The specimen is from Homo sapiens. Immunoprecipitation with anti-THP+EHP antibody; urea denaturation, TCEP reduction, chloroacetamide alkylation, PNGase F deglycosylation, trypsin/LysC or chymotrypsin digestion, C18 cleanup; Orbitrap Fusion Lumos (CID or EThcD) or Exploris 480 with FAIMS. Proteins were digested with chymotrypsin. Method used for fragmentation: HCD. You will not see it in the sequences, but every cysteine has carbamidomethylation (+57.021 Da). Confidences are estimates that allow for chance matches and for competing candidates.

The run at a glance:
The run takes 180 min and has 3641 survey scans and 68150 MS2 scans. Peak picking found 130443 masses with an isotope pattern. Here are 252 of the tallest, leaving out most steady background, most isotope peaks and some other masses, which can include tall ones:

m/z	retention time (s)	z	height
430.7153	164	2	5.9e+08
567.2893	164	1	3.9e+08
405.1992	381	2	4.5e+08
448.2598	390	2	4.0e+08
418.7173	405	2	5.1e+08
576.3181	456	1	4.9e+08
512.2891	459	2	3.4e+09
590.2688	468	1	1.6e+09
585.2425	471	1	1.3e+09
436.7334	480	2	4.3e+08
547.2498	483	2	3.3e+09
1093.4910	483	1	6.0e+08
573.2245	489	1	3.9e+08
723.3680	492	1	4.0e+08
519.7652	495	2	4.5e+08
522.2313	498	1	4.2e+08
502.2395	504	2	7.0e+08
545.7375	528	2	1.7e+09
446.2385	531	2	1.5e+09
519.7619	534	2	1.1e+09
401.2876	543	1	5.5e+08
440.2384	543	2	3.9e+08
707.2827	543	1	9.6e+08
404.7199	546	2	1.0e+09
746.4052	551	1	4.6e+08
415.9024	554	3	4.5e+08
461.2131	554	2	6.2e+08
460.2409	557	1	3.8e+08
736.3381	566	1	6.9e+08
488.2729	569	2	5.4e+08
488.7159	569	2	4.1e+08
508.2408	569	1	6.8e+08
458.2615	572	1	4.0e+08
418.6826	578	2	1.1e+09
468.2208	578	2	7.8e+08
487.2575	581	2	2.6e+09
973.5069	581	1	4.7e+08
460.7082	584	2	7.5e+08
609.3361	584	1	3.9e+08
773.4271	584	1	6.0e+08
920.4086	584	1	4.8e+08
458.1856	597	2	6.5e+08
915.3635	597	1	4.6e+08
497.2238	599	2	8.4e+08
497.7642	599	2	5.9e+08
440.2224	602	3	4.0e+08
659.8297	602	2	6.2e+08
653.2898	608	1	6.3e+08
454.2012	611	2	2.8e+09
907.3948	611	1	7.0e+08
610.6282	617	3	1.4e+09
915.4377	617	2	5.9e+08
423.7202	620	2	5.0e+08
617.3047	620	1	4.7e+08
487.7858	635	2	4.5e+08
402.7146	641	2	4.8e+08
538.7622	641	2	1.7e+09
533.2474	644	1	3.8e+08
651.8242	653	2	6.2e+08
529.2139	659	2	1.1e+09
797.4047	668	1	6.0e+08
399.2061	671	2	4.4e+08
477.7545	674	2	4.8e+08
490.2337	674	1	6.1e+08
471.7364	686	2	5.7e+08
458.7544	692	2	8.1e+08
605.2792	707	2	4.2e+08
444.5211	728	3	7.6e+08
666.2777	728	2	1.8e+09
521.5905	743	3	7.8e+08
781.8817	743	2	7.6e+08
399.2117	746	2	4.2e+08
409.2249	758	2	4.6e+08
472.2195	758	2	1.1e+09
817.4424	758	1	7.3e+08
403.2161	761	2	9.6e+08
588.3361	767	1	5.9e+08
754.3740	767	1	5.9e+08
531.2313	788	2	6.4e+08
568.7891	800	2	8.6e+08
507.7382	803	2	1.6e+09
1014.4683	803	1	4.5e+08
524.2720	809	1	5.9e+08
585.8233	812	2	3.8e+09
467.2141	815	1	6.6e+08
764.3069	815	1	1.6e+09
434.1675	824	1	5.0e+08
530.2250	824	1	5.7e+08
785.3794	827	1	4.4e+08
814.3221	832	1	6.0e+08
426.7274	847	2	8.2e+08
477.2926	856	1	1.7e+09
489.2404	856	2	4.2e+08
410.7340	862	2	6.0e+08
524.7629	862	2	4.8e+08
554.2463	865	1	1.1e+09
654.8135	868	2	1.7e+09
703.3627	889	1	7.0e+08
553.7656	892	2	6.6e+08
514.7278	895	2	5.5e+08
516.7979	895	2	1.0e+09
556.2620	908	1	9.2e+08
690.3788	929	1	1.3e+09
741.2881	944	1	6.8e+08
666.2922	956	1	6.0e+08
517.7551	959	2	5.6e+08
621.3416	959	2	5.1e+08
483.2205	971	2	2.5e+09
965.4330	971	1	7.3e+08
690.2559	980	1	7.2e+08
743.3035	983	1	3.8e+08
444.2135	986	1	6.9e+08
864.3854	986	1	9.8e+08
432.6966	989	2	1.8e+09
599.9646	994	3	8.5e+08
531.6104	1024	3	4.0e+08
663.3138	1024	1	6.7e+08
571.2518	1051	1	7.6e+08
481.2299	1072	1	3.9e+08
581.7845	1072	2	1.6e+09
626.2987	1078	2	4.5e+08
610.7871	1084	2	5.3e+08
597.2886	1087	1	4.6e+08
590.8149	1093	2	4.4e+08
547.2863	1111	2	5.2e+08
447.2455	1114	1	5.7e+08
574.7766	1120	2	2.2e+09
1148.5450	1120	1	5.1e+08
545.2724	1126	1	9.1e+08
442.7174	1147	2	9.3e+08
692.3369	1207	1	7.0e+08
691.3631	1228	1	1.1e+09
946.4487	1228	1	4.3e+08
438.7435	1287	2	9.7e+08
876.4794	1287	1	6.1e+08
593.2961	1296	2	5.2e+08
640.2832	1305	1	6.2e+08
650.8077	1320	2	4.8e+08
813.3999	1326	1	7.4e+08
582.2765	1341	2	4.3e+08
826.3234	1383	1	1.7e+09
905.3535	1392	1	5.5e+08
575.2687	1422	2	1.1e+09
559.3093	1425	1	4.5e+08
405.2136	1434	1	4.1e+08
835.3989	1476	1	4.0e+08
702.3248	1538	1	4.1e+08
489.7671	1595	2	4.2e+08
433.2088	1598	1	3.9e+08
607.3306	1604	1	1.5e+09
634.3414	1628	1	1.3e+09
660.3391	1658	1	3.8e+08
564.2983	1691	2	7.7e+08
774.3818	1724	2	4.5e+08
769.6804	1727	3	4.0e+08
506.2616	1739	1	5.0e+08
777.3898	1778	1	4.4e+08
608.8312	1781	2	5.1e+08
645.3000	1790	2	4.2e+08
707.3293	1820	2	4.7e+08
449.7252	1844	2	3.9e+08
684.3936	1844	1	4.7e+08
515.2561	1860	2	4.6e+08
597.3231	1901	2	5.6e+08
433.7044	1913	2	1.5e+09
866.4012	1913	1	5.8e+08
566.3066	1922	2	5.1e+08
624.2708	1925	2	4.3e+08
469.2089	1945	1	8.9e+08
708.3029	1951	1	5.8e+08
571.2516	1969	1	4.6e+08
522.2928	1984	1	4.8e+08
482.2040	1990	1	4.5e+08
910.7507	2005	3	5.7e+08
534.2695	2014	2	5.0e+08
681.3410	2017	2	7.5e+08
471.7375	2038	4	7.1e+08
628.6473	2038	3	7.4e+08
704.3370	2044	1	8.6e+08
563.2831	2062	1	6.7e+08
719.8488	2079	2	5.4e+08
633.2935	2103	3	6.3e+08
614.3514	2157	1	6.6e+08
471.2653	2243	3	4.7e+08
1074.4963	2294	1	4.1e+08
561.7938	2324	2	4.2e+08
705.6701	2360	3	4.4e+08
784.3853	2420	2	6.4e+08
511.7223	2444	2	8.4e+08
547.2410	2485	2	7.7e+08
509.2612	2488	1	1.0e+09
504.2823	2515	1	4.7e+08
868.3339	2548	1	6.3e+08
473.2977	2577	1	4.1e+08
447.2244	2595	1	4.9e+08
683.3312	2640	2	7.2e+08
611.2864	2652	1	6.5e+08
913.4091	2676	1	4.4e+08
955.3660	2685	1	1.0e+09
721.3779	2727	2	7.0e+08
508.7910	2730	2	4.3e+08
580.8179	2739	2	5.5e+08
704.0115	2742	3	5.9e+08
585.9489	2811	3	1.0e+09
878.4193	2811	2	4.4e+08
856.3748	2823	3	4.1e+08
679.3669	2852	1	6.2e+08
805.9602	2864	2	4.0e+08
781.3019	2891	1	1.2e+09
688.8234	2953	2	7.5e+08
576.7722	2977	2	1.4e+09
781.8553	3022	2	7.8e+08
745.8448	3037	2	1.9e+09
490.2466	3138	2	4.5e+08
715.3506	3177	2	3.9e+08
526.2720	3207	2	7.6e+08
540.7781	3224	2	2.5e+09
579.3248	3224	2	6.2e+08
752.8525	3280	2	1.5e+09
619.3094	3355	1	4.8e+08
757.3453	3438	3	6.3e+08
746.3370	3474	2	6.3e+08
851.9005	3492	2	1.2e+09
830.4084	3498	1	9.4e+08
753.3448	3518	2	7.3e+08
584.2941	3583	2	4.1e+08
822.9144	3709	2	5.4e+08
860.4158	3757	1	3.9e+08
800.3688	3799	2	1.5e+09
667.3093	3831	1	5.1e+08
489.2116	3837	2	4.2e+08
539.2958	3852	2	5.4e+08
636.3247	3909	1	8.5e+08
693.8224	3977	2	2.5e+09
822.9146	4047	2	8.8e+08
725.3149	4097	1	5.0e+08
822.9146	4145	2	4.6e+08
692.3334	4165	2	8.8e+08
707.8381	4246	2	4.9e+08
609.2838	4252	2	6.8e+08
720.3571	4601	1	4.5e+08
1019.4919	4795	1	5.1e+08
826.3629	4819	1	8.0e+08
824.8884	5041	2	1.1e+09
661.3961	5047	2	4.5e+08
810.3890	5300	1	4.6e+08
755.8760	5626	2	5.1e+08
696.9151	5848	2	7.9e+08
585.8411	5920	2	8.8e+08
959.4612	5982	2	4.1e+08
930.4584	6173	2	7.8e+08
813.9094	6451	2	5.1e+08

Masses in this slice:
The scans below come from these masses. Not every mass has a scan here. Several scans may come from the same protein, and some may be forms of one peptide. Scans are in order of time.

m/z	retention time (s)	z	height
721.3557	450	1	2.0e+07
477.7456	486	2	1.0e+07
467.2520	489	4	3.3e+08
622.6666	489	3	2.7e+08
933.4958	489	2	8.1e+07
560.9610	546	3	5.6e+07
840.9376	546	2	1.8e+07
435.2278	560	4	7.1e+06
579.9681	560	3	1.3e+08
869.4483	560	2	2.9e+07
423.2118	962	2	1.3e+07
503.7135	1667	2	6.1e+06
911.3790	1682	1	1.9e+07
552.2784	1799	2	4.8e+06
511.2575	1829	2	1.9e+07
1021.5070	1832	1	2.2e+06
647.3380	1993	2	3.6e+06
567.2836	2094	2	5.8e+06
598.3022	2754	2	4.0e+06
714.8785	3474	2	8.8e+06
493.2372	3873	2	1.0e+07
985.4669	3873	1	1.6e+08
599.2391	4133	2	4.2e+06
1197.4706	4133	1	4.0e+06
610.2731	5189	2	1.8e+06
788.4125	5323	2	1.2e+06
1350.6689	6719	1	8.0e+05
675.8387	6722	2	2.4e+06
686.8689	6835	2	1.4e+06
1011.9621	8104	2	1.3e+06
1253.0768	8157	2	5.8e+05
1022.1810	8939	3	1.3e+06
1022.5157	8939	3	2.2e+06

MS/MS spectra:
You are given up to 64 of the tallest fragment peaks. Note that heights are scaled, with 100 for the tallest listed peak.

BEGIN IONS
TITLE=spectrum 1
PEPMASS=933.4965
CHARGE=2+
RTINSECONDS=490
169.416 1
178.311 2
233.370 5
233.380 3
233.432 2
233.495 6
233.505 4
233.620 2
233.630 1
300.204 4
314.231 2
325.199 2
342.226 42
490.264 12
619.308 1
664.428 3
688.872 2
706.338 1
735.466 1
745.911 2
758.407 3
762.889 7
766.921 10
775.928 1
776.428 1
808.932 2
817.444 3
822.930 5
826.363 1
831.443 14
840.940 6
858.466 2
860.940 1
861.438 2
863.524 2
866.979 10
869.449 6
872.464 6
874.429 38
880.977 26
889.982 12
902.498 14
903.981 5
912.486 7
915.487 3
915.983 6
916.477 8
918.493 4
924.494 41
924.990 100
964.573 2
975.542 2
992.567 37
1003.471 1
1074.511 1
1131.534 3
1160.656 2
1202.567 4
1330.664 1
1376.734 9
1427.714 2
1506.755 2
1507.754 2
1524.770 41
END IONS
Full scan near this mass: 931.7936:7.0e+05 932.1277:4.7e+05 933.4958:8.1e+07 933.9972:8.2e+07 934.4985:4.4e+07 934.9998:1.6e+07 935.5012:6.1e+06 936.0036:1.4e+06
Assigned peaks: {"y4": 490.26, "y5 +E": 619.31, "y6 +S": 706.34, "y8 +PA": 874.43, "y9 +E": 1003.47, "y10 +A": 1074.51, "y11 +G": 1131.53, "y12 +A": 1202.57, "y13 +K": 1330.66, "y14 +P": 1427.71, "y15 +P": 1524.77, "y15^2": 762.89, "y16^2 +R": 840.94, "y17^2 +G": 869.45, "b3 +KGR": 342.23, "b6 +PPK": 664.43, "b7 +A": 735.47, "b9 +GA": 863.52, "b10 +E": 992.57, "b12 +PA": 1160.66, "b14 +SE": 1376.73, "b14^2": 688.87, "b15^2 +R": 766.92, "b16^2 +E": 831.44, "b17^2 +V": 880.98, "y15-H2O": 1506.76, "y15-NH3": 1507.75, "y17-NH3^2": 860.94, "b3-NH3": 325.20, "b10-NH3": 975.54, "b15-NH3^2": 758.41, "b16-NH3^2": 822.93, "b17-NH3^2": 872.46, "a3": 314.23, "a10": 964.57, "precursor-H2O^2": 924.49, "precursor-NH3^2": 924.99, "y17-NH3^2 iso1": 861.44}
Peptide call: KGRPPKAGAEPASEREVS
Posterior probability: 0.99
Other contenders: none
Source protein: Isoform LMW of Kininogen-1 (KNG1, P01042-2) (or a close relative)

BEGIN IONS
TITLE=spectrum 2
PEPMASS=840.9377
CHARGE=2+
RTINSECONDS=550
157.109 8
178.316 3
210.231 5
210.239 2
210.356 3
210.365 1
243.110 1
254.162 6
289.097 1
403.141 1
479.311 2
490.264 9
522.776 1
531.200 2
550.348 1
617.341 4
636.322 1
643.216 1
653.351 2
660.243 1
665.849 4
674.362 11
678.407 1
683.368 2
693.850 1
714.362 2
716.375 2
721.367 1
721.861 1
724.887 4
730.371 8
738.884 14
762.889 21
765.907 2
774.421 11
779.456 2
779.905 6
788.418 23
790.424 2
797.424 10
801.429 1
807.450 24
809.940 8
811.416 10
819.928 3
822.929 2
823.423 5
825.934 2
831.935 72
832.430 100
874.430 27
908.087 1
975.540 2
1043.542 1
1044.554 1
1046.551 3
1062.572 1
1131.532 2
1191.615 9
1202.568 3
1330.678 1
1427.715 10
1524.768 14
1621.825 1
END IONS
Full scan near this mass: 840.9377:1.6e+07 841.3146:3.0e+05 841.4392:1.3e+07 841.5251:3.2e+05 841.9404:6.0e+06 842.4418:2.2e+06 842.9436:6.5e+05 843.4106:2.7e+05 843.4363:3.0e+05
Compared with scan 1, this peptide measures about 185.12 Da lighter. The peaks in common include that scan's y4, y8, y11, y12, y14, y15 and y15^2. Moved by the same mass: that scan's b6 to 479.31 (b4 here), b7 to 550.35 (b5 here), b9 to 678.41 (b7 here), b10 to 807.45 (b8 here), b12 to 975.54 (b10 here).
Assigned peaks: {"y4": 490.26, "y8": 874.43, "y11 +GAE": 1131.53, "y12 +A": 1202.57, "y14 +PK": 1427.72, "y14^2": 714.36, "y15 +P": 1524.77, "y15^2": 762.89, "b2 +RP": 254.16, "b4 +PK": 479.31, "b5 +A": 550.35, "b7 +GA": 678.41, "b8 +E": 807.45, "b10 +PA": 975.54, "b11 +S": 1062.57, "b12 +E": 1191.62, "b13^2 +R": 674.36, "b14^2 +E": 738.88, "b15^2 +V": 788.42, "b8-NH3": 790.42, "b11-H2O": 1044.55, "b13-NH3^2": 665.85, "b14-NH3^2": 730.37, "b15-NH3^2": 779.91, "a8": 779.46, "precursor-H2O^2": 831.94, "precursor-NH3^2": 832.43}
Peptide call: RPPKAGAEPASEREVS
Posterior probability: 0.99
Other contenders: none
Source protein: Isoform LMW of Kininogen-1 (KNG1, P01042-2) (or a close relative)

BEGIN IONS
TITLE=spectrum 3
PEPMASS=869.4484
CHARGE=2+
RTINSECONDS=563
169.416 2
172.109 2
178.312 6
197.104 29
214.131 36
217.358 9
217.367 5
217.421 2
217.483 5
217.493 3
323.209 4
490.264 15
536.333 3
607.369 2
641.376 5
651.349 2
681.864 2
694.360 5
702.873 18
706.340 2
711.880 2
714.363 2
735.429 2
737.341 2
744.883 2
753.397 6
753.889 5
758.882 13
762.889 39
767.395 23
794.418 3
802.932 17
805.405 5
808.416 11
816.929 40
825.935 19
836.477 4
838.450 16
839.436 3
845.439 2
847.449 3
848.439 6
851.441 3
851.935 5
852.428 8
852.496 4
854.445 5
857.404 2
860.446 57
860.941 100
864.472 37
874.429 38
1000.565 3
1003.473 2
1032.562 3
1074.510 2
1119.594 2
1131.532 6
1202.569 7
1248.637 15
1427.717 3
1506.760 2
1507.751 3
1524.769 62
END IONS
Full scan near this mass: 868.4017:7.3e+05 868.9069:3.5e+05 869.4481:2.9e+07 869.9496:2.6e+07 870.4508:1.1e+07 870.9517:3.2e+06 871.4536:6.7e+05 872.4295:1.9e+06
Relative to scan 2, this peptide measures about 57.02 Da heavier. Shared peaks include that scan's y4, y8, y11, y12, y14, y14^2, y15 and y15^2. Moved by the same mass: that scan's b4 to 536.33 (b5 here), b5 to 607.37 (b6 here), b7 to 735.43 (b8 here), b8 to 864.47 (b9 here), b10 to 1032.56 (b11 here).
Assigned peaks: {"y4": 490.26, "y6 +SE": 706.34, "y8 +PA": 874.43, "y9 +E": 1003.47, "y10 +A": 1074.51, "y11 +G": 1131.53, "y12 +A": 1202.57, "y14 +PK": 1427.72, "y14^2": 714.36, "y15 +P": 1524.77, "y15^2": 762.89, "b2 +GR": 214.13, "b5 +PPK": 536.33, "b6 +A": 607.37, "b8 +GA": 735.43, "b9 +E": 864.47, "b11 +PA": 1032.56, "b12 +S": 1119.59, "b13 +E": 1248.64, "b14^2 +R": 702.87, "b15^2 +E": 767.40, "b16^2 +V": 816.93, "y8-NH3": 857.40, "y15-H2O": 1506.76, "y15-NH3": 1507.75, "y15-H2O^2": 753.89, "b2-NH3": 197.10, "b9-NH3": 847.45, "b14-NH3^2": 694.36, "b15-NH3^2": 758.88, "b16-NH3^2": 808.42, "a9": 836.48, "precursor-H2O^2": 860.45, "precursor-NH3^2": 860.94, "PPK internal": 323.21}
Peptide call: GRPPKAGAEPASEREVS
Posterior probability: 0.99
Other contenders: none
Source protein: Isoform LMW of Kininogen-1 (KNG1, P01042-2) (or a close relative)

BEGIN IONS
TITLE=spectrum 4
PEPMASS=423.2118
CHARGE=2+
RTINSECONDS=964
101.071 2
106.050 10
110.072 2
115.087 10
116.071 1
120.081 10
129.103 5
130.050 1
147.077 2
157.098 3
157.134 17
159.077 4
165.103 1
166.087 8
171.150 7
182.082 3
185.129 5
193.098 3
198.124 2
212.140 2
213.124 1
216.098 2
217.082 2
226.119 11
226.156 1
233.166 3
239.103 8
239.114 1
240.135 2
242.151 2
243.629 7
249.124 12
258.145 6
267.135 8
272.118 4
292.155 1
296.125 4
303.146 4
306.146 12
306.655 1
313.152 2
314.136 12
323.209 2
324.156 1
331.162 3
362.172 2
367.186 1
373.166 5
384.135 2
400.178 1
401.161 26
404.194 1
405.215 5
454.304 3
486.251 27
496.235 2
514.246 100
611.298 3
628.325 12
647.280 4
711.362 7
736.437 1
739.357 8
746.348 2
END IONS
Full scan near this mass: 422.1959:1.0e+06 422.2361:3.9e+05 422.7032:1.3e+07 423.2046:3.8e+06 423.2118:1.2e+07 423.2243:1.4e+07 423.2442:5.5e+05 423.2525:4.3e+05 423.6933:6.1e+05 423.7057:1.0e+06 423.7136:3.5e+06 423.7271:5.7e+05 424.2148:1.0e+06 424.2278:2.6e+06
Assigned peaks: {"y2 +FT": 267.14, "y3 +H": 404.19, "y5 +EN": 647.28, "y6 +V": 746.35, "y2-H2O": 249.12, "a2": 171.15, "immonium H": 110.07, "immonium F": 120.08}
Peptide call: VVENHFT
Posterior probability: 0.55
Other contenders: another sequence or form (confidence 0.45)

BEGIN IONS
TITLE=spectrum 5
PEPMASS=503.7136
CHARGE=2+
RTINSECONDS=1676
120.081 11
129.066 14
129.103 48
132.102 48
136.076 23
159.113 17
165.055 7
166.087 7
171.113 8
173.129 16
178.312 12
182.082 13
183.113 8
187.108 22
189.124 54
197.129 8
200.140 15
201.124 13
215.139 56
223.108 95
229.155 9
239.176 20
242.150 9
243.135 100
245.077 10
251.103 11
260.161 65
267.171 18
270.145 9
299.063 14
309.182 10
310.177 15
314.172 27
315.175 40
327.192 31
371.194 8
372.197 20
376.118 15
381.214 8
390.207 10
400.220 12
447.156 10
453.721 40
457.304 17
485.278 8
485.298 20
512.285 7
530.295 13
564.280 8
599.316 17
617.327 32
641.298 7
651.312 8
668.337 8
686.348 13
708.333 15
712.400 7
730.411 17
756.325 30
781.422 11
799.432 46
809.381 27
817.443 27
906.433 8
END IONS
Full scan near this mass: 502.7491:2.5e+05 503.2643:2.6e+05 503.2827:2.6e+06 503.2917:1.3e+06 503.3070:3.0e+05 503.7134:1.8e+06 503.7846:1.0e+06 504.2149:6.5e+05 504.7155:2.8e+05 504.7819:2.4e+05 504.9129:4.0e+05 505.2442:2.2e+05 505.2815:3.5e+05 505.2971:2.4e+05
Assigned peaks: {"y1 +Y": 182.08, "y2 +K": 310.18, "y3 +A": 381.21, "y5 +EM": 641.30, "y6 +D": 756.33, "b2 +SY": 251.10, "a2": 223.11, "immonium Y": 136.08}
Peptide call: SYDEMAKY
Posterior probability: 0.90
Other contenders: none
Source protein: Lysosomal acid lipase/cholesteryl ester hydrolase (LIPA, P38571)

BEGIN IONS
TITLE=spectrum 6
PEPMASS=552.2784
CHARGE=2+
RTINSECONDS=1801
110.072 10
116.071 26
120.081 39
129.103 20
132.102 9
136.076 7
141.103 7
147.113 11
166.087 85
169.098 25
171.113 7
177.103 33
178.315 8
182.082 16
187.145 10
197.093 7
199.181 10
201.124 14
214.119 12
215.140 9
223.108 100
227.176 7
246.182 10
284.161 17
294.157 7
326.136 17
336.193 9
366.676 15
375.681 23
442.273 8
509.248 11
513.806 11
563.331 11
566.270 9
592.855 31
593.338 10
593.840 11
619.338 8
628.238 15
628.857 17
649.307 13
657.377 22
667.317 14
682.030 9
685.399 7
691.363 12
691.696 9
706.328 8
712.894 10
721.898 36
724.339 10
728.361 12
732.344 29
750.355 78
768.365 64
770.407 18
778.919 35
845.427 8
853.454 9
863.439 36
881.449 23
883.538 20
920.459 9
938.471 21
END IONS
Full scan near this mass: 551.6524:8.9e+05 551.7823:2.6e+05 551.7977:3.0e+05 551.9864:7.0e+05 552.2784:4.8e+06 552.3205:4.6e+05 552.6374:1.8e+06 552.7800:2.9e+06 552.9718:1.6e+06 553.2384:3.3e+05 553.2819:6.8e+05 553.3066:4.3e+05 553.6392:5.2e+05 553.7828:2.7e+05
Assigned peaks: {"y1 +F": 166.09, "y2 +G": 223.11, "y3 +I": 336.19, "b3 +VGH": 294.16, "b5 +SQ": 509.25, "b6 +G": 566.27, "b7 +T": 667.32, "b8 +T": 768.37, "b9 +I": 881.45, "b10 +G": 938.47, "b7-H2O": 649.31, "b8-H2O": 750.36, "b8-H2O^2": 375.68, "b9-H2O": 863.44, "b10-H2O": 920.46, "a2": 129.10, "a9": 853.45, "IG internal": 171.11, "TI-CO internal": 187.15, "TI internal": 215.14, "immonium H": 110.07, "immonium F": 120.08}
Peptide call: VGHSQGTTIGF
Posterior probability: 0.99
Other contenders: none
Source protein: Lysosomal acid lipase/cholesteryl ester hydrolase (LIPA, P38571) (or a close relative)

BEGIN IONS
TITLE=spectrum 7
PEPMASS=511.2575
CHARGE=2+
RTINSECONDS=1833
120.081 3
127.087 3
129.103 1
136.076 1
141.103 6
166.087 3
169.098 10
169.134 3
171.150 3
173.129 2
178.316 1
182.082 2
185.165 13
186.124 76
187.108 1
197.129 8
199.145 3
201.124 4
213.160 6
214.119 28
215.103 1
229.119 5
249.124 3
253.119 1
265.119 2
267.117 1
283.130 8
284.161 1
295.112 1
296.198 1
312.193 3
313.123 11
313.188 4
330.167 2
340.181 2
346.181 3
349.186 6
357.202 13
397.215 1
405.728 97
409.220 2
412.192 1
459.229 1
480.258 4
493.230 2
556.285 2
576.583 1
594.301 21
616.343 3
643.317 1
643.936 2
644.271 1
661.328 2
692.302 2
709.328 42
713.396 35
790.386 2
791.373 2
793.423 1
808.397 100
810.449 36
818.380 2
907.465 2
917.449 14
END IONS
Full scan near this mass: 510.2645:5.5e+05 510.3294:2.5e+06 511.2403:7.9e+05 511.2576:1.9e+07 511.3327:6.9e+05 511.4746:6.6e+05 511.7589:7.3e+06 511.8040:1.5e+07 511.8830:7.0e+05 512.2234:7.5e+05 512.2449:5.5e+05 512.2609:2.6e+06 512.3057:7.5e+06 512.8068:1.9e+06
Assigned peaks: {"y1 +F": 166.09, "y2 +S": 253.12, "y3 +R": 409.22, "y4 +A": 480.26, "y5 +N": 594.30, "y6 +D": 709.33, "y7 +V": 808.40, "y8 +V": 907.47, "b2 +NV": 214.12, "b3 +V": 313.19, "y6-NH3": 692.30, "y7-H2O": 790.39, "y7-NH3": 791.37, "a2": 186.12, "VV-CO internal": 171.15, "VD-CO internal": 187.11, "VV internal": 199.15, "VD internal": 215.10, "immonium F": 120.08}
Peptide call: NVVDNARSF
Posterior probability: 0.99
Other contenders: none
Source protein: 5'-3' exonuclease PLD3 (PLD3, Q8IV08)

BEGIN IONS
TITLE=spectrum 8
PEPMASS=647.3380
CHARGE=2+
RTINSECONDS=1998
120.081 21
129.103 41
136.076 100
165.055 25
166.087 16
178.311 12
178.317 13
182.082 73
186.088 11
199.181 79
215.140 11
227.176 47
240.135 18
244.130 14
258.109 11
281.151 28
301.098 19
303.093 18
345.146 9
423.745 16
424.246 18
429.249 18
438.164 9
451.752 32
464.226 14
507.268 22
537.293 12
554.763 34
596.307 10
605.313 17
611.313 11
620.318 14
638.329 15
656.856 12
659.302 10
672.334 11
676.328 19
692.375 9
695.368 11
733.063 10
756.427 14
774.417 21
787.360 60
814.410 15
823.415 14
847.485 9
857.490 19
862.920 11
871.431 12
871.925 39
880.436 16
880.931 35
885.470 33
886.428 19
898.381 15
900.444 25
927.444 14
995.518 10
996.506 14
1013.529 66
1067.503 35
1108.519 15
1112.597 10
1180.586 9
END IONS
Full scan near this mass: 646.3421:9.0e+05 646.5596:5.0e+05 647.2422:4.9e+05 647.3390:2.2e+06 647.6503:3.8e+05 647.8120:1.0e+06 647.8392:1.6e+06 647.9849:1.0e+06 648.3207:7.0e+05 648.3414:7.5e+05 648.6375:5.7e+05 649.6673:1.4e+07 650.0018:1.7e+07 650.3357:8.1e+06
Assigned peaks: {"y1 +Y": 182.08, "y2 +V": 281.15, "y9": 1067.50, "y10 +L": 1180.59, "b2 +IL": 227.18, "b7": 756.43, "b8 +E": 885.47, "b9 +Q": 1013.53, "b9^2": 507.27, "b10 +V": 1112.60, "b9-H2O": 995.52, "b9-NH3": 996.51, "a2": 199.18, "precursor-H2O^2": 638.33, "immonium Y": 136.08}
Peptide call: ILN[Deamidated]KTGQEQVY
Posterior probability: 0.90
Other contenders: ILNKTGQ[Deamidated]EQVY (confidence 0.05)
The site of the modification is ambiguous.
Source protein: Lysosomal acid lipase/cholesteryl ester hydrolase (LIPA, P38571)

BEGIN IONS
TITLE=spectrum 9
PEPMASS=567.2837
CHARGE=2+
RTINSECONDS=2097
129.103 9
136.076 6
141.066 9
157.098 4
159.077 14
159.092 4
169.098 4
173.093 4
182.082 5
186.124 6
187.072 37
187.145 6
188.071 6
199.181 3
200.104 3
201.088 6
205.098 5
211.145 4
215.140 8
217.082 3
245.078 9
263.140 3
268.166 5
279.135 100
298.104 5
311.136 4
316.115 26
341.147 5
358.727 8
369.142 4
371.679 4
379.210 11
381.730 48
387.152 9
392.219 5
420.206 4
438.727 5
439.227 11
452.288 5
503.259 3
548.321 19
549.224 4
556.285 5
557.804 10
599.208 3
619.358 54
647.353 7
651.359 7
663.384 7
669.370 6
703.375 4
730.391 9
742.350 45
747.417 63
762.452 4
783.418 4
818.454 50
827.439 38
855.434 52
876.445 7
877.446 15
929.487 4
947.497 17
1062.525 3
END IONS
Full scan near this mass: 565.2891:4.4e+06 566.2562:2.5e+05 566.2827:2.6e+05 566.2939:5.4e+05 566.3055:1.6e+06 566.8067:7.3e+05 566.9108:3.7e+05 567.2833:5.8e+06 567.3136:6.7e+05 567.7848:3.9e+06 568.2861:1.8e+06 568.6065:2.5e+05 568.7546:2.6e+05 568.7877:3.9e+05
Assigned peaks: {"y1 +Y": 182.08, "y2 +P": 279.14, "y3 +I": 392.22, "y4 +R": 548.32, "y5 +A": 619.36, "y6 +Q": 747.42, "y7 +A": 818.45, "y8 +E": 947.50, "y9 +D": 1062.53, "b2 +AD": 187.07, "b3 +E": 316.12, "b4 +A": 387.15, "b7 +QAR": 742.35, "b7^2": 371.68, "b8 +I": 855.43, "y6-NH3": 730.39, "y8-H2O": 929.49, "b3-H2O": 298.10, "b4-H2O": 369.14, "a2": 159.08, "a8": 827.44, "EA-CO internal": 173.09, "AQ internal": 200.10, "EA internal": 201.09, "IP internal": 211.15, "DE-CO internal": 217.08, "DE internal": 245.08, "immonium Y": 136.08}
Peptide call: ADEAQARIPY
Posterior probability: 0.99
Other contenders: none
Source protein: 5'-3' exonuclease PLD3 (PLD3, Q8IV08)

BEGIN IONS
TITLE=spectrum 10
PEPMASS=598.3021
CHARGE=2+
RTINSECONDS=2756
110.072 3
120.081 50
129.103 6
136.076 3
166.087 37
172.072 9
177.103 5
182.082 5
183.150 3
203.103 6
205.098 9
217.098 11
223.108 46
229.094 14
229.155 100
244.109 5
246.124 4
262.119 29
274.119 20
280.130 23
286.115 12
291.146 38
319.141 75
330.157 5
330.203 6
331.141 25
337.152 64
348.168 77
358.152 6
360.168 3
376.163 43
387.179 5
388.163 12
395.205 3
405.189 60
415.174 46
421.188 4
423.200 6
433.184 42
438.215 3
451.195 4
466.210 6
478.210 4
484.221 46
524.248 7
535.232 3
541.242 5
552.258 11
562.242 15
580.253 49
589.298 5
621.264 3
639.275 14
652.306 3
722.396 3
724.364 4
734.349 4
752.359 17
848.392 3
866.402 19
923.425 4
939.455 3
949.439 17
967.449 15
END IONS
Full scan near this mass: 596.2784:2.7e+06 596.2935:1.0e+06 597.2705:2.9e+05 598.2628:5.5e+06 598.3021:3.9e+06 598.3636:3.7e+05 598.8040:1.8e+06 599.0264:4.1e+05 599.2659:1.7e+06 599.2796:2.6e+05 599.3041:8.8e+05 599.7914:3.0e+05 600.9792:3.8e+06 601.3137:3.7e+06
Assigned peaks: {"y2 +PL": 229.16, "y3 +T": 330.20, "b4": 423.20, "b5 +T": 524.25, "b6 +D": 639.28, "b7 +I": 752.36, "b8 +N": 866.40, "b9 +T": 967.45, "b4-H2O": 405.19, "b6-H2O": 621.26, "b7-H2O": 734.35, "b8-H2O": 848.39, "b9-H2O": 949.44, "a4": 395.21, "a7": 724.36, "a9": 939.46, "precursor-H2O^2": 589.30, "immonium H": 110.07}
Peptide call: VDAHTDINTPL
Posterior probability: 0.98
Other contenders: none
Source protein: Arginase-1 (ARG1, P05089)

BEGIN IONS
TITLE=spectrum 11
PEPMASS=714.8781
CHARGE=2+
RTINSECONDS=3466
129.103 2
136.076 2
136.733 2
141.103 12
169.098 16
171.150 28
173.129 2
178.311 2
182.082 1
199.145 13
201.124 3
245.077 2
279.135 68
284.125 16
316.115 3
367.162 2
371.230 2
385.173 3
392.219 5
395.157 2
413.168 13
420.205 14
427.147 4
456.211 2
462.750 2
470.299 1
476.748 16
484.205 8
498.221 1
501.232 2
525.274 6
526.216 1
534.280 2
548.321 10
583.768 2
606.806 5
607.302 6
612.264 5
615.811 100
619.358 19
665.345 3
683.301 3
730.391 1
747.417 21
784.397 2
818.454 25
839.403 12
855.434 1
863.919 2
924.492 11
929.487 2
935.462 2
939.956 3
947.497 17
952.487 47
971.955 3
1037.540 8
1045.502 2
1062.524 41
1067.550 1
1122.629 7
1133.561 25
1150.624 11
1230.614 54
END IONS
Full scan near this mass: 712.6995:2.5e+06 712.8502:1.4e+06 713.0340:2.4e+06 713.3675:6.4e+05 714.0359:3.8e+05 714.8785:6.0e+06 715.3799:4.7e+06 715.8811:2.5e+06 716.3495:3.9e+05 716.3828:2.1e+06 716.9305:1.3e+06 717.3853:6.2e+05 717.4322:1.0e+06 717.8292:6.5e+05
Against scan 9, the neutral mass is about 295.19 Da heavier. Recurring here: that scan's y2, y3, y4, y5, y6, y7, y8 and y9. Shifted by that mass: that scan's b7 to 1037.54 (b10 here), b8 to 1150.62 (b11 here).
Assigned peaks: {"y1 +Y": 182.08, "y2 +P": 279.14, "y3 +I": 392.22, "y4 +R": 548.32, "y5 +A": 619.36, "y6 +Q": 747.42, "y7 +A": 818.45, "y8 +E": 947.50, "y9 +D": 1062.52, "y10 +A": 1133.56, "y11 +P": 1230.61, "y11^2": 615.81, "y12^2 +V": 665.35, "b2 +VV": 199.15, "b10": 1037.54, "b11 +I": 1150.62, "y6-NH3": 730.39, "y8-H2O": 929.49, "y9-NH3": 1045.50, "y11-H2O^2": 606.81, "y11-NH3^2": 607.30, "a2": 171.15, "a11": 1122.63, "PA-CO internal": 141.10, "PA internal": 169.10, "DE internal": 245.08, "PAD internal": 284.13, "ADE internal": 316.12, "PADE internal": 413.17, "PADEA internal": 484.21, "PADEAQ internal": 612.26, "immonium Y": 136.08}
Peptide call: VVPADEAQARIPY
Posterior probability: 0.99
Other contenders: none
Source protein: 5'-3' exonuclease PLD3 (PLD3, Q8IV08)

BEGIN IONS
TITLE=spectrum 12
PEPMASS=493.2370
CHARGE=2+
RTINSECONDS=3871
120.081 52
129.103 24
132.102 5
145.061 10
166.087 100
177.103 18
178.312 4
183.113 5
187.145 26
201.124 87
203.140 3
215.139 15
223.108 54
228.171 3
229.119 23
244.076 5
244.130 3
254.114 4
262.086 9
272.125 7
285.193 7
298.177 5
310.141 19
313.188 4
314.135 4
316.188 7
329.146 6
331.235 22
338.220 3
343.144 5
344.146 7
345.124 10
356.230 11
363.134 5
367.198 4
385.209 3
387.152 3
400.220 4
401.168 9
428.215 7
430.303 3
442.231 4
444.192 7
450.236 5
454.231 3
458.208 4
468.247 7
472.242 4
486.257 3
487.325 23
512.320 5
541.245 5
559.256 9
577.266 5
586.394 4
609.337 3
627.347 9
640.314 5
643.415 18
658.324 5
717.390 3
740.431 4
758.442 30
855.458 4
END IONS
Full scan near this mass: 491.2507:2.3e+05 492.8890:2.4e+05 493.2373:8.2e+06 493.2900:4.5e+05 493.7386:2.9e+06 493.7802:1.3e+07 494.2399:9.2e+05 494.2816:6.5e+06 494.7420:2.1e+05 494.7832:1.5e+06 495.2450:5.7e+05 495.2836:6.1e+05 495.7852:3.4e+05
Assigned peaks: {"y1 +F": 166.09, "y2 +G": 223.11, "y3 +S": 310.14, "b2 +TL": 215.14, "b3 +T": 316.19, "b5 +CT": 577.27, "b3-H2O": 298.18, "b4-H2O": 458.21, "b5-H2O": 559.26, "b6-H2O": 658.32, "a2": 187.15, "VSG internal": 244.13, "TCT-H2O internal": 345.12, "TCT internal": 363.13, "immonium F": 120.08}
Peptide call: TLTCTVSGF
Posterior probability: 0.99
Other contenders: none

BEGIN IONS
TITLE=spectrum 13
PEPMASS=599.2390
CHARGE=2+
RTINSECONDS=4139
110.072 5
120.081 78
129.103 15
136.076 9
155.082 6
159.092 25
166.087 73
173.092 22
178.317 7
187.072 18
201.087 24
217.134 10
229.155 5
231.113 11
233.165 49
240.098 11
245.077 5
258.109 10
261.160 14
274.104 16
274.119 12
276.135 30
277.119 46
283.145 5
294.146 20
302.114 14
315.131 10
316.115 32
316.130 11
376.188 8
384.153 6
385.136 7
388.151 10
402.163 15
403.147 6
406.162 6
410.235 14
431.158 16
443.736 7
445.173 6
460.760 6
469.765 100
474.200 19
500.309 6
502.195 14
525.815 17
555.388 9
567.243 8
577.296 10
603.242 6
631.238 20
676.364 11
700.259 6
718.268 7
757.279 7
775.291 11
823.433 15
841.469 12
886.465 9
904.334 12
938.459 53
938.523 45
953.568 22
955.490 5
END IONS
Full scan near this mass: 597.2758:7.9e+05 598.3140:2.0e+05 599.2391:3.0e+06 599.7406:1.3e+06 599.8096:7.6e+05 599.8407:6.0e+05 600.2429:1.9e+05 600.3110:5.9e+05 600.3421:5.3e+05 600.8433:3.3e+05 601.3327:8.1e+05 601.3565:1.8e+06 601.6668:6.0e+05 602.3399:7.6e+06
Assigned peaks: {"y1 +F": 166.09, "y2 +Q": 294.15, "y5 +SGE": 567.24, "b2 +AE": 201.09, "b3 +D": 316.12, "b4 +W": 502.20, "b5 +E": 631.24, "b6 +S": 718.27, "b7 +G": 775.29, "b8 +E": 904.33, "y2-H2O": 276.14, "y2-NH3": 277.12, "y3-NH3": 406.16, "b6-H2O": 700.26, "b7-H2O": 757.28, "a2": 173.09, "a4": 474.20, "a5": 603.24, "ESG internal": 274.10, "GEQ internal": 315.13, "SGEQ internal": 402.16, "ESGE internal": 403.15, "EDW internal": 431.16, "immonium F": 120.08, "immonium W": 159.09}
Peptide call: AEDWESGEQF
Posterior probability: 0.99
Other contenders: none

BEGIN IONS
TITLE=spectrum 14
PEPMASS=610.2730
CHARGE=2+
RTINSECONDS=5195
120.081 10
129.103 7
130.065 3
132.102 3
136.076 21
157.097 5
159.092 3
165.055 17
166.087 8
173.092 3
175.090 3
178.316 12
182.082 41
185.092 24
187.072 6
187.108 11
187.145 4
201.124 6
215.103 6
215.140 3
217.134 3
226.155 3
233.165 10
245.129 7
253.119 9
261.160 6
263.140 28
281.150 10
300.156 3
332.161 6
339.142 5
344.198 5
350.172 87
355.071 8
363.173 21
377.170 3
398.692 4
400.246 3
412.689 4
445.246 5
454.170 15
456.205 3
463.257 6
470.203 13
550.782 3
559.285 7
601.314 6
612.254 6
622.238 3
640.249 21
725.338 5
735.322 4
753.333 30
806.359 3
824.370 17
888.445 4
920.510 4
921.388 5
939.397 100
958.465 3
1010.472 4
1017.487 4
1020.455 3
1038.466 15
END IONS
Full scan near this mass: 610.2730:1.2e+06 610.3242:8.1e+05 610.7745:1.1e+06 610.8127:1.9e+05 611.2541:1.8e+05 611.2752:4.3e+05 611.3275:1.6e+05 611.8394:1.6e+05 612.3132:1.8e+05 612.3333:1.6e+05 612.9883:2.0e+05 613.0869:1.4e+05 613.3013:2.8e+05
Assigned peaks: {"y1 +Y": 182.08, "y2 +V": 281.15, "b4": 339.14, "b5 +D": 454.17, "b6 +W": 640.25, "b7 +L": 753.33, "b7^2": 377.17, "b8 +A": 824.37, "b8^2": 412.69, "b9 +D": 939.40, "b9^2": 470.20, "b10 +V": 1038.47, "y2-H2O": 263.14, "b6-H2O": 622.24, "b7-H2O": 735.32, "b8-H2O": 806.36, "b9-H2O": 921.39, "b10-H2O": 1020.46, "a6": 612.25, "a7": 725.34, "a10": 1010.47, "AD internal": 187.07, "DV-CO internal": 187.11, "DV internal": 215.10, "LAD internal": 300.16, "immonium Y": 136.08, "immonium W": 159.09}
Peptide call: SGGHDWLADVY
Posterior probability: 0.98
Other contenders: none
Source protein: Lysosomal acid lipase/cholesteryl ester hydrolase (LIPA, P38571)

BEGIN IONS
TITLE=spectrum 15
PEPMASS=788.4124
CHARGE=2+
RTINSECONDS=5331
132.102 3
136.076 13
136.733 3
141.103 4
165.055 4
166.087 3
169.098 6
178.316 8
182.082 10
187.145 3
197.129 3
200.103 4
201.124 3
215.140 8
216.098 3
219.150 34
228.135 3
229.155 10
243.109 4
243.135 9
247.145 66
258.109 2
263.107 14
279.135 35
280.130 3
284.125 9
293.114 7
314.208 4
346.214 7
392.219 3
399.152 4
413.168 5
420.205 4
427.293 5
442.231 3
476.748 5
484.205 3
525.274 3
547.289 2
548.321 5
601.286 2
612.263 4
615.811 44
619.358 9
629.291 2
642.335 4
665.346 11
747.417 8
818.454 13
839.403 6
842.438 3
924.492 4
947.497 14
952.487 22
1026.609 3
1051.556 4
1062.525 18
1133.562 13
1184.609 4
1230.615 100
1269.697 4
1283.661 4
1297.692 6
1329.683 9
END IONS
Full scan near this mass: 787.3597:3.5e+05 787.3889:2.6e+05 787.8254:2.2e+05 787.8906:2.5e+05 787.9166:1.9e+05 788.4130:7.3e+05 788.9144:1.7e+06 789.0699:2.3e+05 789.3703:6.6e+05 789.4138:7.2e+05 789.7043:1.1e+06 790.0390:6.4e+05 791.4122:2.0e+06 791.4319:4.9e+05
Against scan 11, this peptide measures about 147.07 Da heavier. Shared peaks include scan 11's y6, y7, y8, y9, y10, y11, y11^2 and y12^2. Shifted by that mass: scan 11's b2 to 346.21 (b3 here), b10 to 1184.61 (b11 here), b11 to 1297.69 (b12 here).
Assigned peaks: {"y1 +Y": 182.08, "y2 +P": 279.14, "y3 +I": 392.22, "y4 +R": 548.32, "y5 +A": 619.36, "y6 +Q": 747.42, "y7 +A": 818.45, "y8 +E": 947.50, "y9 +D": 1062.53, "y10 +A": 1133.56, "y11 +P": 1230.62, "y11^2": 615.81, "y12 +V": 1329.68, "y12^2": 665.35, "b2 +FV": 247.15, "b3 +V": 346.21, "b11": 1184.61, "b12 +I": 1297.69, "a2": 219.15, "a12": 1269.70, "PA-CO internal": 141.10, "PA internal": 169.10, "VP internal": 197.13, "AQ internal": 200.10, "PAD internal": 284.13, "PADE internal": 413.17, "PADEA internal": 484.21, "PADEAQ internal": 612.26, "immonium Y": 136.08}
Peptide call: FVVPADEAQARIPY
Posterior probability: 0.99
Other contenders: none
Source protein: 5'-3' exonuclease PLD3 (PLD3, Q8IV08)

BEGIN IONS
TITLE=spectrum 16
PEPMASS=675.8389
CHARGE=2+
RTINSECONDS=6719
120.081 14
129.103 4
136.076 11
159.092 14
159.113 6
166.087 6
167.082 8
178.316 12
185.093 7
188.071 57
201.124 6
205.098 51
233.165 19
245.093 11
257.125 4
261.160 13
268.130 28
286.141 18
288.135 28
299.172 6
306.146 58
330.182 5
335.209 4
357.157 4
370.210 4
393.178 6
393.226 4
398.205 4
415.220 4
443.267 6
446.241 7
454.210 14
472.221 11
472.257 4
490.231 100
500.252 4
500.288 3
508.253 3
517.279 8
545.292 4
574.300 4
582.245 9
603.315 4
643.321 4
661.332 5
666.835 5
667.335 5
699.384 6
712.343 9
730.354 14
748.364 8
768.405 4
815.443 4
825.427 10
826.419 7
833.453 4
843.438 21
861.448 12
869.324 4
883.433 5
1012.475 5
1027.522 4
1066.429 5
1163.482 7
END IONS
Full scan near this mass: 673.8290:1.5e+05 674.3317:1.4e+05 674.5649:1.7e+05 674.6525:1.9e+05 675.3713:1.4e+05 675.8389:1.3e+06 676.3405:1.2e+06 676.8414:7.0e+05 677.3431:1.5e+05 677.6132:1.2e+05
Assigned peaks: {"y1 +W": 205.10, "y2 +T": 306.15, "y3 +S": 393.18, "y4 +P": 490.23, "y5 +I": 603.32, "b2 +FL": 261.16, "b4 +GQ": 446.24, "b5 +A": 517.28, "b6 +G": 574.30, "b7 +S": 661.33, "b8 +S": 748.36, "b9 +I": 861.45, "y2-H2O": 288.14, "y4-H2O": 472.22, "b5-NH3": 500.25, "b7-H2O": 643.32, "b8-H2O": 730.35, "b9-H2O": 843.44, "b11-H2O": 1027.52, "a2": 233.17, "a9": 833.45, "precursor-H2O^2": 666.84, "PS-H2O internal": 167.08, "PS internal": 185.09, "SI internal": 201.12, "GQA internal": 257.13, "PST-H2O internal": 268.13, "PST internal": 286.14, "LGQ internal": 299.17, "LGQA internal": 370.21, "immonium F": 120.08, "immonium W": 159.09, "precursor-H2O^2 iso1": 667.34}
Peptide call: FLGQAGSSIPSTW
Posterior probability: 0.99
Other contenders: none
Source protein: 5'-3' exonuclease PLD3 (PLD3, Q8IV08)

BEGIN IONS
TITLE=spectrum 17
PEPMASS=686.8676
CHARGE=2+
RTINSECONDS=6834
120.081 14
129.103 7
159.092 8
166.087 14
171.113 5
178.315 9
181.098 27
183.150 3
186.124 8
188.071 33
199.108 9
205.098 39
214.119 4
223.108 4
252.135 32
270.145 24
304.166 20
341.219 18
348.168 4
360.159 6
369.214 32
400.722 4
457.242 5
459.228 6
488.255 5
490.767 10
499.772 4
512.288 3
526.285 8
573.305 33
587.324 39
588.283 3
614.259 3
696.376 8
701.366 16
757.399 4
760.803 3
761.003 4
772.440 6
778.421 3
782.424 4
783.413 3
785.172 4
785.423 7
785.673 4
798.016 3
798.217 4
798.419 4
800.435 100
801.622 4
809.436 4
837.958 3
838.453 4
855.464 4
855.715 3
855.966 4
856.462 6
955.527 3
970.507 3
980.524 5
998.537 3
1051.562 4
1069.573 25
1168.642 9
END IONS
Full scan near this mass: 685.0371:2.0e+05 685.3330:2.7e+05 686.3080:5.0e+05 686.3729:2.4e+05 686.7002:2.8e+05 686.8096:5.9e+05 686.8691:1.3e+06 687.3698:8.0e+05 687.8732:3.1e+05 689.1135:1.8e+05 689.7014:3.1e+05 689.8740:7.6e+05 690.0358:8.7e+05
Assigned peaks: {"y1 +W": 205.10, "y2 +V": 304.17, "y5 +PTA": 573.31, "b2 +NV": 214.12, "b4 +KD": 457.24, "b5 +M": 588.28, "b6 +L": 701.37, "b7 +V": 800.44, "b7^2": 400.72, "b9 +PT": 998.54, "b9^2": 499.77, "b10 +A": 1069.57, "b11 +V": 1168.64, "b7-H2O": 782.42, "b7-NH3": 783.41, "b9-H2O": 980.52, "b9-H2O^2": 490.77, "b10-H2O": 1051.56, "b10-H2O^2": 526.29, "a2": 186.12, "a7": 772.44, "AV internal": 171.11, "PT-H2O internal": 181.10, "PT internal": 199.11, "PTA-H2O internal": 252.14, "PTA internal": 270.15, "DML internal": 360.16, "VPTA internal": 369.21, "DMLV internal": 459.23, "KDML internal": 488.26, "immonium W": 159.09}
Peptide call: NVKDMLVPTAVW
Posterior probability: 0.99
Other contenders: none
Source protein: Lysosomal acid lipase/cholesteryl ester hydrolase (LIPA, P38571)

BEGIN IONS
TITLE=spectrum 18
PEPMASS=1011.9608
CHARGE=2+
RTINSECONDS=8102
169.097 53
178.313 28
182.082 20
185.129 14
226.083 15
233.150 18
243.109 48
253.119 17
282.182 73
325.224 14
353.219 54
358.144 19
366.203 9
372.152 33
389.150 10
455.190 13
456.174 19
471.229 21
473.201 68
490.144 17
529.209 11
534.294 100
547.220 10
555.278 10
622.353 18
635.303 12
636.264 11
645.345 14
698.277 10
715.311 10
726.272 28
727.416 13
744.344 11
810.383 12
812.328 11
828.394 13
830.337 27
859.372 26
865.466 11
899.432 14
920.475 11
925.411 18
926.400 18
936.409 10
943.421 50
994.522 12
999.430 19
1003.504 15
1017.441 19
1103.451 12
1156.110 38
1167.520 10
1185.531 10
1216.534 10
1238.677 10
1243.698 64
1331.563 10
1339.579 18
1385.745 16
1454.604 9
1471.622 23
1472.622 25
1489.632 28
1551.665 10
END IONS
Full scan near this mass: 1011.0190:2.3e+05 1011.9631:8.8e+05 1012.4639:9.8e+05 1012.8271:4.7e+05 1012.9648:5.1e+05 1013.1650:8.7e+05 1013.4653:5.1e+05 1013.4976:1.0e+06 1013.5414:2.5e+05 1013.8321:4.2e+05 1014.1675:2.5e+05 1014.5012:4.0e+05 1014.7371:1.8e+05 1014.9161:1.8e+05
Assigned peaks: {"y1 +Y": 182.08, "y2 +A": 253.12, "y3 +L": 366.20, "y5 +PA": 534.29, "y9": 920.48, "b2 +NQ": 243.11, "b3 +E": 372.15, "b4 +T": 473.20, "b7 +PME": 830.34, "b8 +I": 943.42, "b9 +C": 1103.45, "b10 +L": 1216.53, "b11 +N[Deamidated]": 1331.56, "b13 +GT": 1489.63, "b2-NH3": 226.08, "b4-H2O": 455.19, "b4-NH3": 456.17, "b7-H2O": 812.33, "b8-H2O": 925.41, "b8-NH3": 926.40, "b13-H2O": 1471.62, "PA internal": 169.10, "AL internal": 185.13, "PAL internal": 282.18, "PALA internal": 353.22, "PME internal": 358.14, "CLN[Deamidated] internal": 389.15, "PMEI internal": 471.23, "PMEICL internal": 744.34, "b13-H2O iso1": 1472.62}
Peptide call: NQETPMEICLN[Deamidated]GTPALAY
Posterior probability: 0.99
Other contenders: none
Source protein: 5'-3' exonuclease PLD3 (PLD3, Q8IV08)

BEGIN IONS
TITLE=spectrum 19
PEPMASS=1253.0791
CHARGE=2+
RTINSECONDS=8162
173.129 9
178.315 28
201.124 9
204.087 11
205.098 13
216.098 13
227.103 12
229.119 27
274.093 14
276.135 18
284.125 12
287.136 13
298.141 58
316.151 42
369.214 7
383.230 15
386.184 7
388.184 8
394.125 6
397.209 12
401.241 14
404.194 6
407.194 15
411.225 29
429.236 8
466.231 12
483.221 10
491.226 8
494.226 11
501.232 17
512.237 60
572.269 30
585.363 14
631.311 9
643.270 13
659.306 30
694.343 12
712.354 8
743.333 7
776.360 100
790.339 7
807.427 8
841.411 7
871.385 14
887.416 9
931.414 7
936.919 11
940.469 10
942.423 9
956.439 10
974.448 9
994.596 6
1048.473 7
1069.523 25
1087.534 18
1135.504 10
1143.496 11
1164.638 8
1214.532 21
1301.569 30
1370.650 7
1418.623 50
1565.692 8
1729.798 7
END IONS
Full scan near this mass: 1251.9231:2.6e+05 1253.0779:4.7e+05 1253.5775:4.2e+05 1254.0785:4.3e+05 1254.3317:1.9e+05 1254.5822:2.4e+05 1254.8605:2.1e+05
Assigned peaks: {"y1 +W": 205.10, "y2 +A": 276.14, "y3 +Q": 404.19, "y4 +S": 491.23, "y7 +PST": 776.36, "y10 +TGN": 1048.47, "y11 +S": 1135.50, "y14 +PN[Deamidated]A": 1418.62, "y15 +F": 1565.69, "b2 +VE": 229.12, "b3 +S": 316.15, "b4 +I": 429.24, "b7 +PEG": 712.35, "b9 +LD": 940.47, "b10 +F": 1087.53, "b13 +PN[Deamidated]A": 1370.65, "b17": 1729.80, "y3-H2O": 386.18, "b3-H2O": 298.14, "b4-H2O": 411.23, "b7-H2O": 694.34, "b8-H2O": 807.43, "b10-H2O": 1069.52, "a2": 201.12, "a4": 401.24, "SQ internal": 216.10, "PE internal": 227.10, "PEG internal": 284.13, "SQA internal": 287.14, "TSQA internal": 388.18, "IPEG internal": 397.21, "PSTSQ internal": 501.23, "PEGLD internal": 512.24, "PSTSQA internal": 572.27, "PEGLDF internal": 659.31}
Peptide call: VESIPEGLDFPN[Deamidated]ASTGNPSTSQAW
Posterior probability: 0.95
Other contenders: none
Source protein: 5'-3' exonuclease PLD3 (PLD3, Q8IV08)

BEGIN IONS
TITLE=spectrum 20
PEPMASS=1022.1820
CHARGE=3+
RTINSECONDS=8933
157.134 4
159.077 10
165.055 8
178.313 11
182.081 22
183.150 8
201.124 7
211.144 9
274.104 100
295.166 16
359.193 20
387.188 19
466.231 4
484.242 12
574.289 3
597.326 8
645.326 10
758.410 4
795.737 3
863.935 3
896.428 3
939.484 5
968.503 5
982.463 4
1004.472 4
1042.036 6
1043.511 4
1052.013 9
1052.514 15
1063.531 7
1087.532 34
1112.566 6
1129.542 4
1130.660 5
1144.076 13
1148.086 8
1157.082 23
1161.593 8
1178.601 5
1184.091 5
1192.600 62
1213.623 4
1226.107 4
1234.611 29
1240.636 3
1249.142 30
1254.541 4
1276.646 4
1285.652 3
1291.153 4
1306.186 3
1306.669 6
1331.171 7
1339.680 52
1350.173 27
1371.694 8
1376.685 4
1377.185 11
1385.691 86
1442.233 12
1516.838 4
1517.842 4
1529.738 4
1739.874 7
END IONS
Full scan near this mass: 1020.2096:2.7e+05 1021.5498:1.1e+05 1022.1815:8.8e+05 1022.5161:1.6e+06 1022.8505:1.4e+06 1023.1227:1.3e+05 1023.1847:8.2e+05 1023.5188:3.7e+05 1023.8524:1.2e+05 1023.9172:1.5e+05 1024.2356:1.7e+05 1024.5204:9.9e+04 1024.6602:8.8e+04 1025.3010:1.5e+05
Assigned peaks: {"y1 +Y": 182.08, "y2 +I": 295.17, "y8": 939.48, "y19^2": 1129.54, "y21^2 +PL": 1234.61, "y22^2 +L": 1291.15, "y23^2 +P": 1339.68, "b2 +SA": 159.08, "b3 +D": 274.10, "b4 +L": 387.19, "b5 +P": 484.24, "b6 +L": 597.33, "b14": 1516.84, "b19^2": 1063.53, "b21^2 +PV": 1161.59, "b23^2 +FT": 1285.65, "b24^2 +E": 1350.17, "b25^2 +A": 1385.69, "b26^2 +I": 1442.23, "y23-NH3^2": 1331.17, "b5-H2O": 466.23, "b23-H2O^2": 1276.65, "b25-H2O^2": 1376.69, "b25-NH3^2": 1377.19, "a4": 359.19, "LP-CO internal": 183.15, "LP internal": 211.14, "PVFTE internal": 574.29, "PVFTEA internal": 645.33, "b14 iso1": 1517.84}
Peptide call: SADLPLPLPIRVEDENDNHPVFTEAIY
Posterior probability: 0.99
Other contenders: none
Source protein: Desmocollin-3 (DSC3, Q14574), a common contaminant

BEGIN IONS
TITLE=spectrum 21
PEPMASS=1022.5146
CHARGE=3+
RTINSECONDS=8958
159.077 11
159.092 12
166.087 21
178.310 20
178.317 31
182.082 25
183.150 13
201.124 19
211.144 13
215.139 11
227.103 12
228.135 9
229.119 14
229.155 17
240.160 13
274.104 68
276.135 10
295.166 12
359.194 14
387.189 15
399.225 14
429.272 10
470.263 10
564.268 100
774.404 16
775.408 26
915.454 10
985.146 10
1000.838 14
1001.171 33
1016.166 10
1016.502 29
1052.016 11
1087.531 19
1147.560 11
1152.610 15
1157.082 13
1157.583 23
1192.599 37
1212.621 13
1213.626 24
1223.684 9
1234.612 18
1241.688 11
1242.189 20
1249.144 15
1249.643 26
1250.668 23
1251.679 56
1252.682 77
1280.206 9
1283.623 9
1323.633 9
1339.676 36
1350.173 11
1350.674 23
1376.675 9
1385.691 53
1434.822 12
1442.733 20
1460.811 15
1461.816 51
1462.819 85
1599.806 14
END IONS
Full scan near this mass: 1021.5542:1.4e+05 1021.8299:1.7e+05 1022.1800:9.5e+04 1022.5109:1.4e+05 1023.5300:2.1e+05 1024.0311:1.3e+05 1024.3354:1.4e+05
Assigned peaks: {"y1 +Y": 182.08, "y2 +I": 295.17, "y21^2": 1234.61, "y23^2 +PL": 1339.68, "b2 +SA": 159.08, "b3 +D": 274.10, "b4 +L": 387.19, "b24^2": 1350.17, "b25^2 +A": 1385.69, "b25-H2O^2": 1376.68, "a4": 359.19, "precursor-NH3^3": 1016.50, "b24^2 iso1": 1350.67}
Peptide call: SADLPLPLPIRVEDENDNHPVFTEAIY picked at isotope +1
Posterior probability: 0.90
Other contenders: none
Source protein: Desmocollin-3 (DSC3, Q14574), a common contaminant

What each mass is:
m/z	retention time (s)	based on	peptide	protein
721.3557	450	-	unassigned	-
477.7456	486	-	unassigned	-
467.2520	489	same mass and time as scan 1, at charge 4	KGRPPKAGAEPASEREVS	KNG1 (or a close relative)
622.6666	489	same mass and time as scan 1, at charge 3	KGRPPKAGAEPASEREVS	KNG1 (or a close relative)
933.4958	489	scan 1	KGRPPKAGAEPASEREVS	KNG1 (or a close relative)
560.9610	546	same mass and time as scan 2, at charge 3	RPPKAGAEPASEREVS	KNG1 (or a close relative)
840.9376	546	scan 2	RPPKAGAEPASEREVS	KNG1 (or a close relative)
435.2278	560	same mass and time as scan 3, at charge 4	GRPPKAGAEPASEREVS	KNG1 (or a close relative)
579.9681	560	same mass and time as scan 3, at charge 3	GRPPKAGAEPASEREVS	KNG1 (or a close relative)
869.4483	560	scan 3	GRPPKAGAEPASEREVS	KNG1 (or a close relative)
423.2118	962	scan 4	VVENHFT (uncertain)	-
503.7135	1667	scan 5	SYDEMAKY	LIPA
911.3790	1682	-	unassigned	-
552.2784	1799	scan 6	VGHSQGTTIGF	LIPA (or a close relative)
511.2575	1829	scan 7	NVVDNARSF	PLD3
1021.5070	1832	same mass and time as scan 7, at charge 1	NVVDNARSF	PLD3
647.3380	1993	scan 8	ILN[Deamidated]KTGQEQVY (site uncertain)	LIPA
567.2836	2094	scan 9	ADEAQARIPY	PLD3
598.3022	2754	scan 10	VDAHTDINTPL	ARG1
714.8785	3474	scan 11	VVPADEAQARIPY	PLD3
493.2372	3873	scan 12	TLTCTVSGF	-
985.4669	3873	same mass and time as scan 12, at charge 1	TLTCTVSGF	-
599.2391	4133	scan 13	AEDWESGEQF	-
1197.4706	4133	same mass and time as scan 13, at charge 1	AEDWESGEQF	-
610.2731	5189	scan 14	SGGHDWLADVY	LIPA
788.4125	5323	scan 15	FVVPADEAQARIPY	PLD3
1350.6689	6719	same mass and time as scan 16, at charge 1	FLGQAGSSIPSTW	PLD3
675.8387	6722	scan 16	FLGQAGSSIPSTW	PLD3
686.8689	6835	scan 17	NVKDMLVPTAVW	LIPA
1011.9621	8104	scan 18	NQETPMEICLN[Deamidated]GTPALAY	PLD3
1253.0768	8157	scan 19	VESIPEGLDFPN[Deamidated]ASTGNPSTSQAW	PLD3
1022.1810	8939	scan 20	SADLPLPLPIRVEDENDNHPVFTEAIY	DSC3, a contaminant
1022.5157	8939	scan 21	SADLPLPLPIRVEDENDNHPVFTEAIY picked at isotope +1	DSC3, a contaminant

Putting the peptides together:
- Scans 1, 2 and 3: 3 peptides of Isoform LMW of Kininogen-1 (KNG1, P01042-2). These scans cover residues 410-427 of its 427 residues. Each could also come from a close relative.
- Scans 5, 6, 8, 14 and 17: 5 peptides of Lysosomal acid lipase/cholesteryl ester hydrolase (LIPA, P38571). These scans cover residues 143-150, 159-169, 171-181 and 329-351 of its 399 residues. 1 of the peptides could also come from a close relative.
- Scans 7, 9, 11, 15, 16, 18 and 19: 7 peptides of 5'-3' exonuclease PLD3 (PLD3, Q8IV08). These scans cover residues 86-109, 253-265, 274-291, 313-321 and 398-411 of its 490 residues.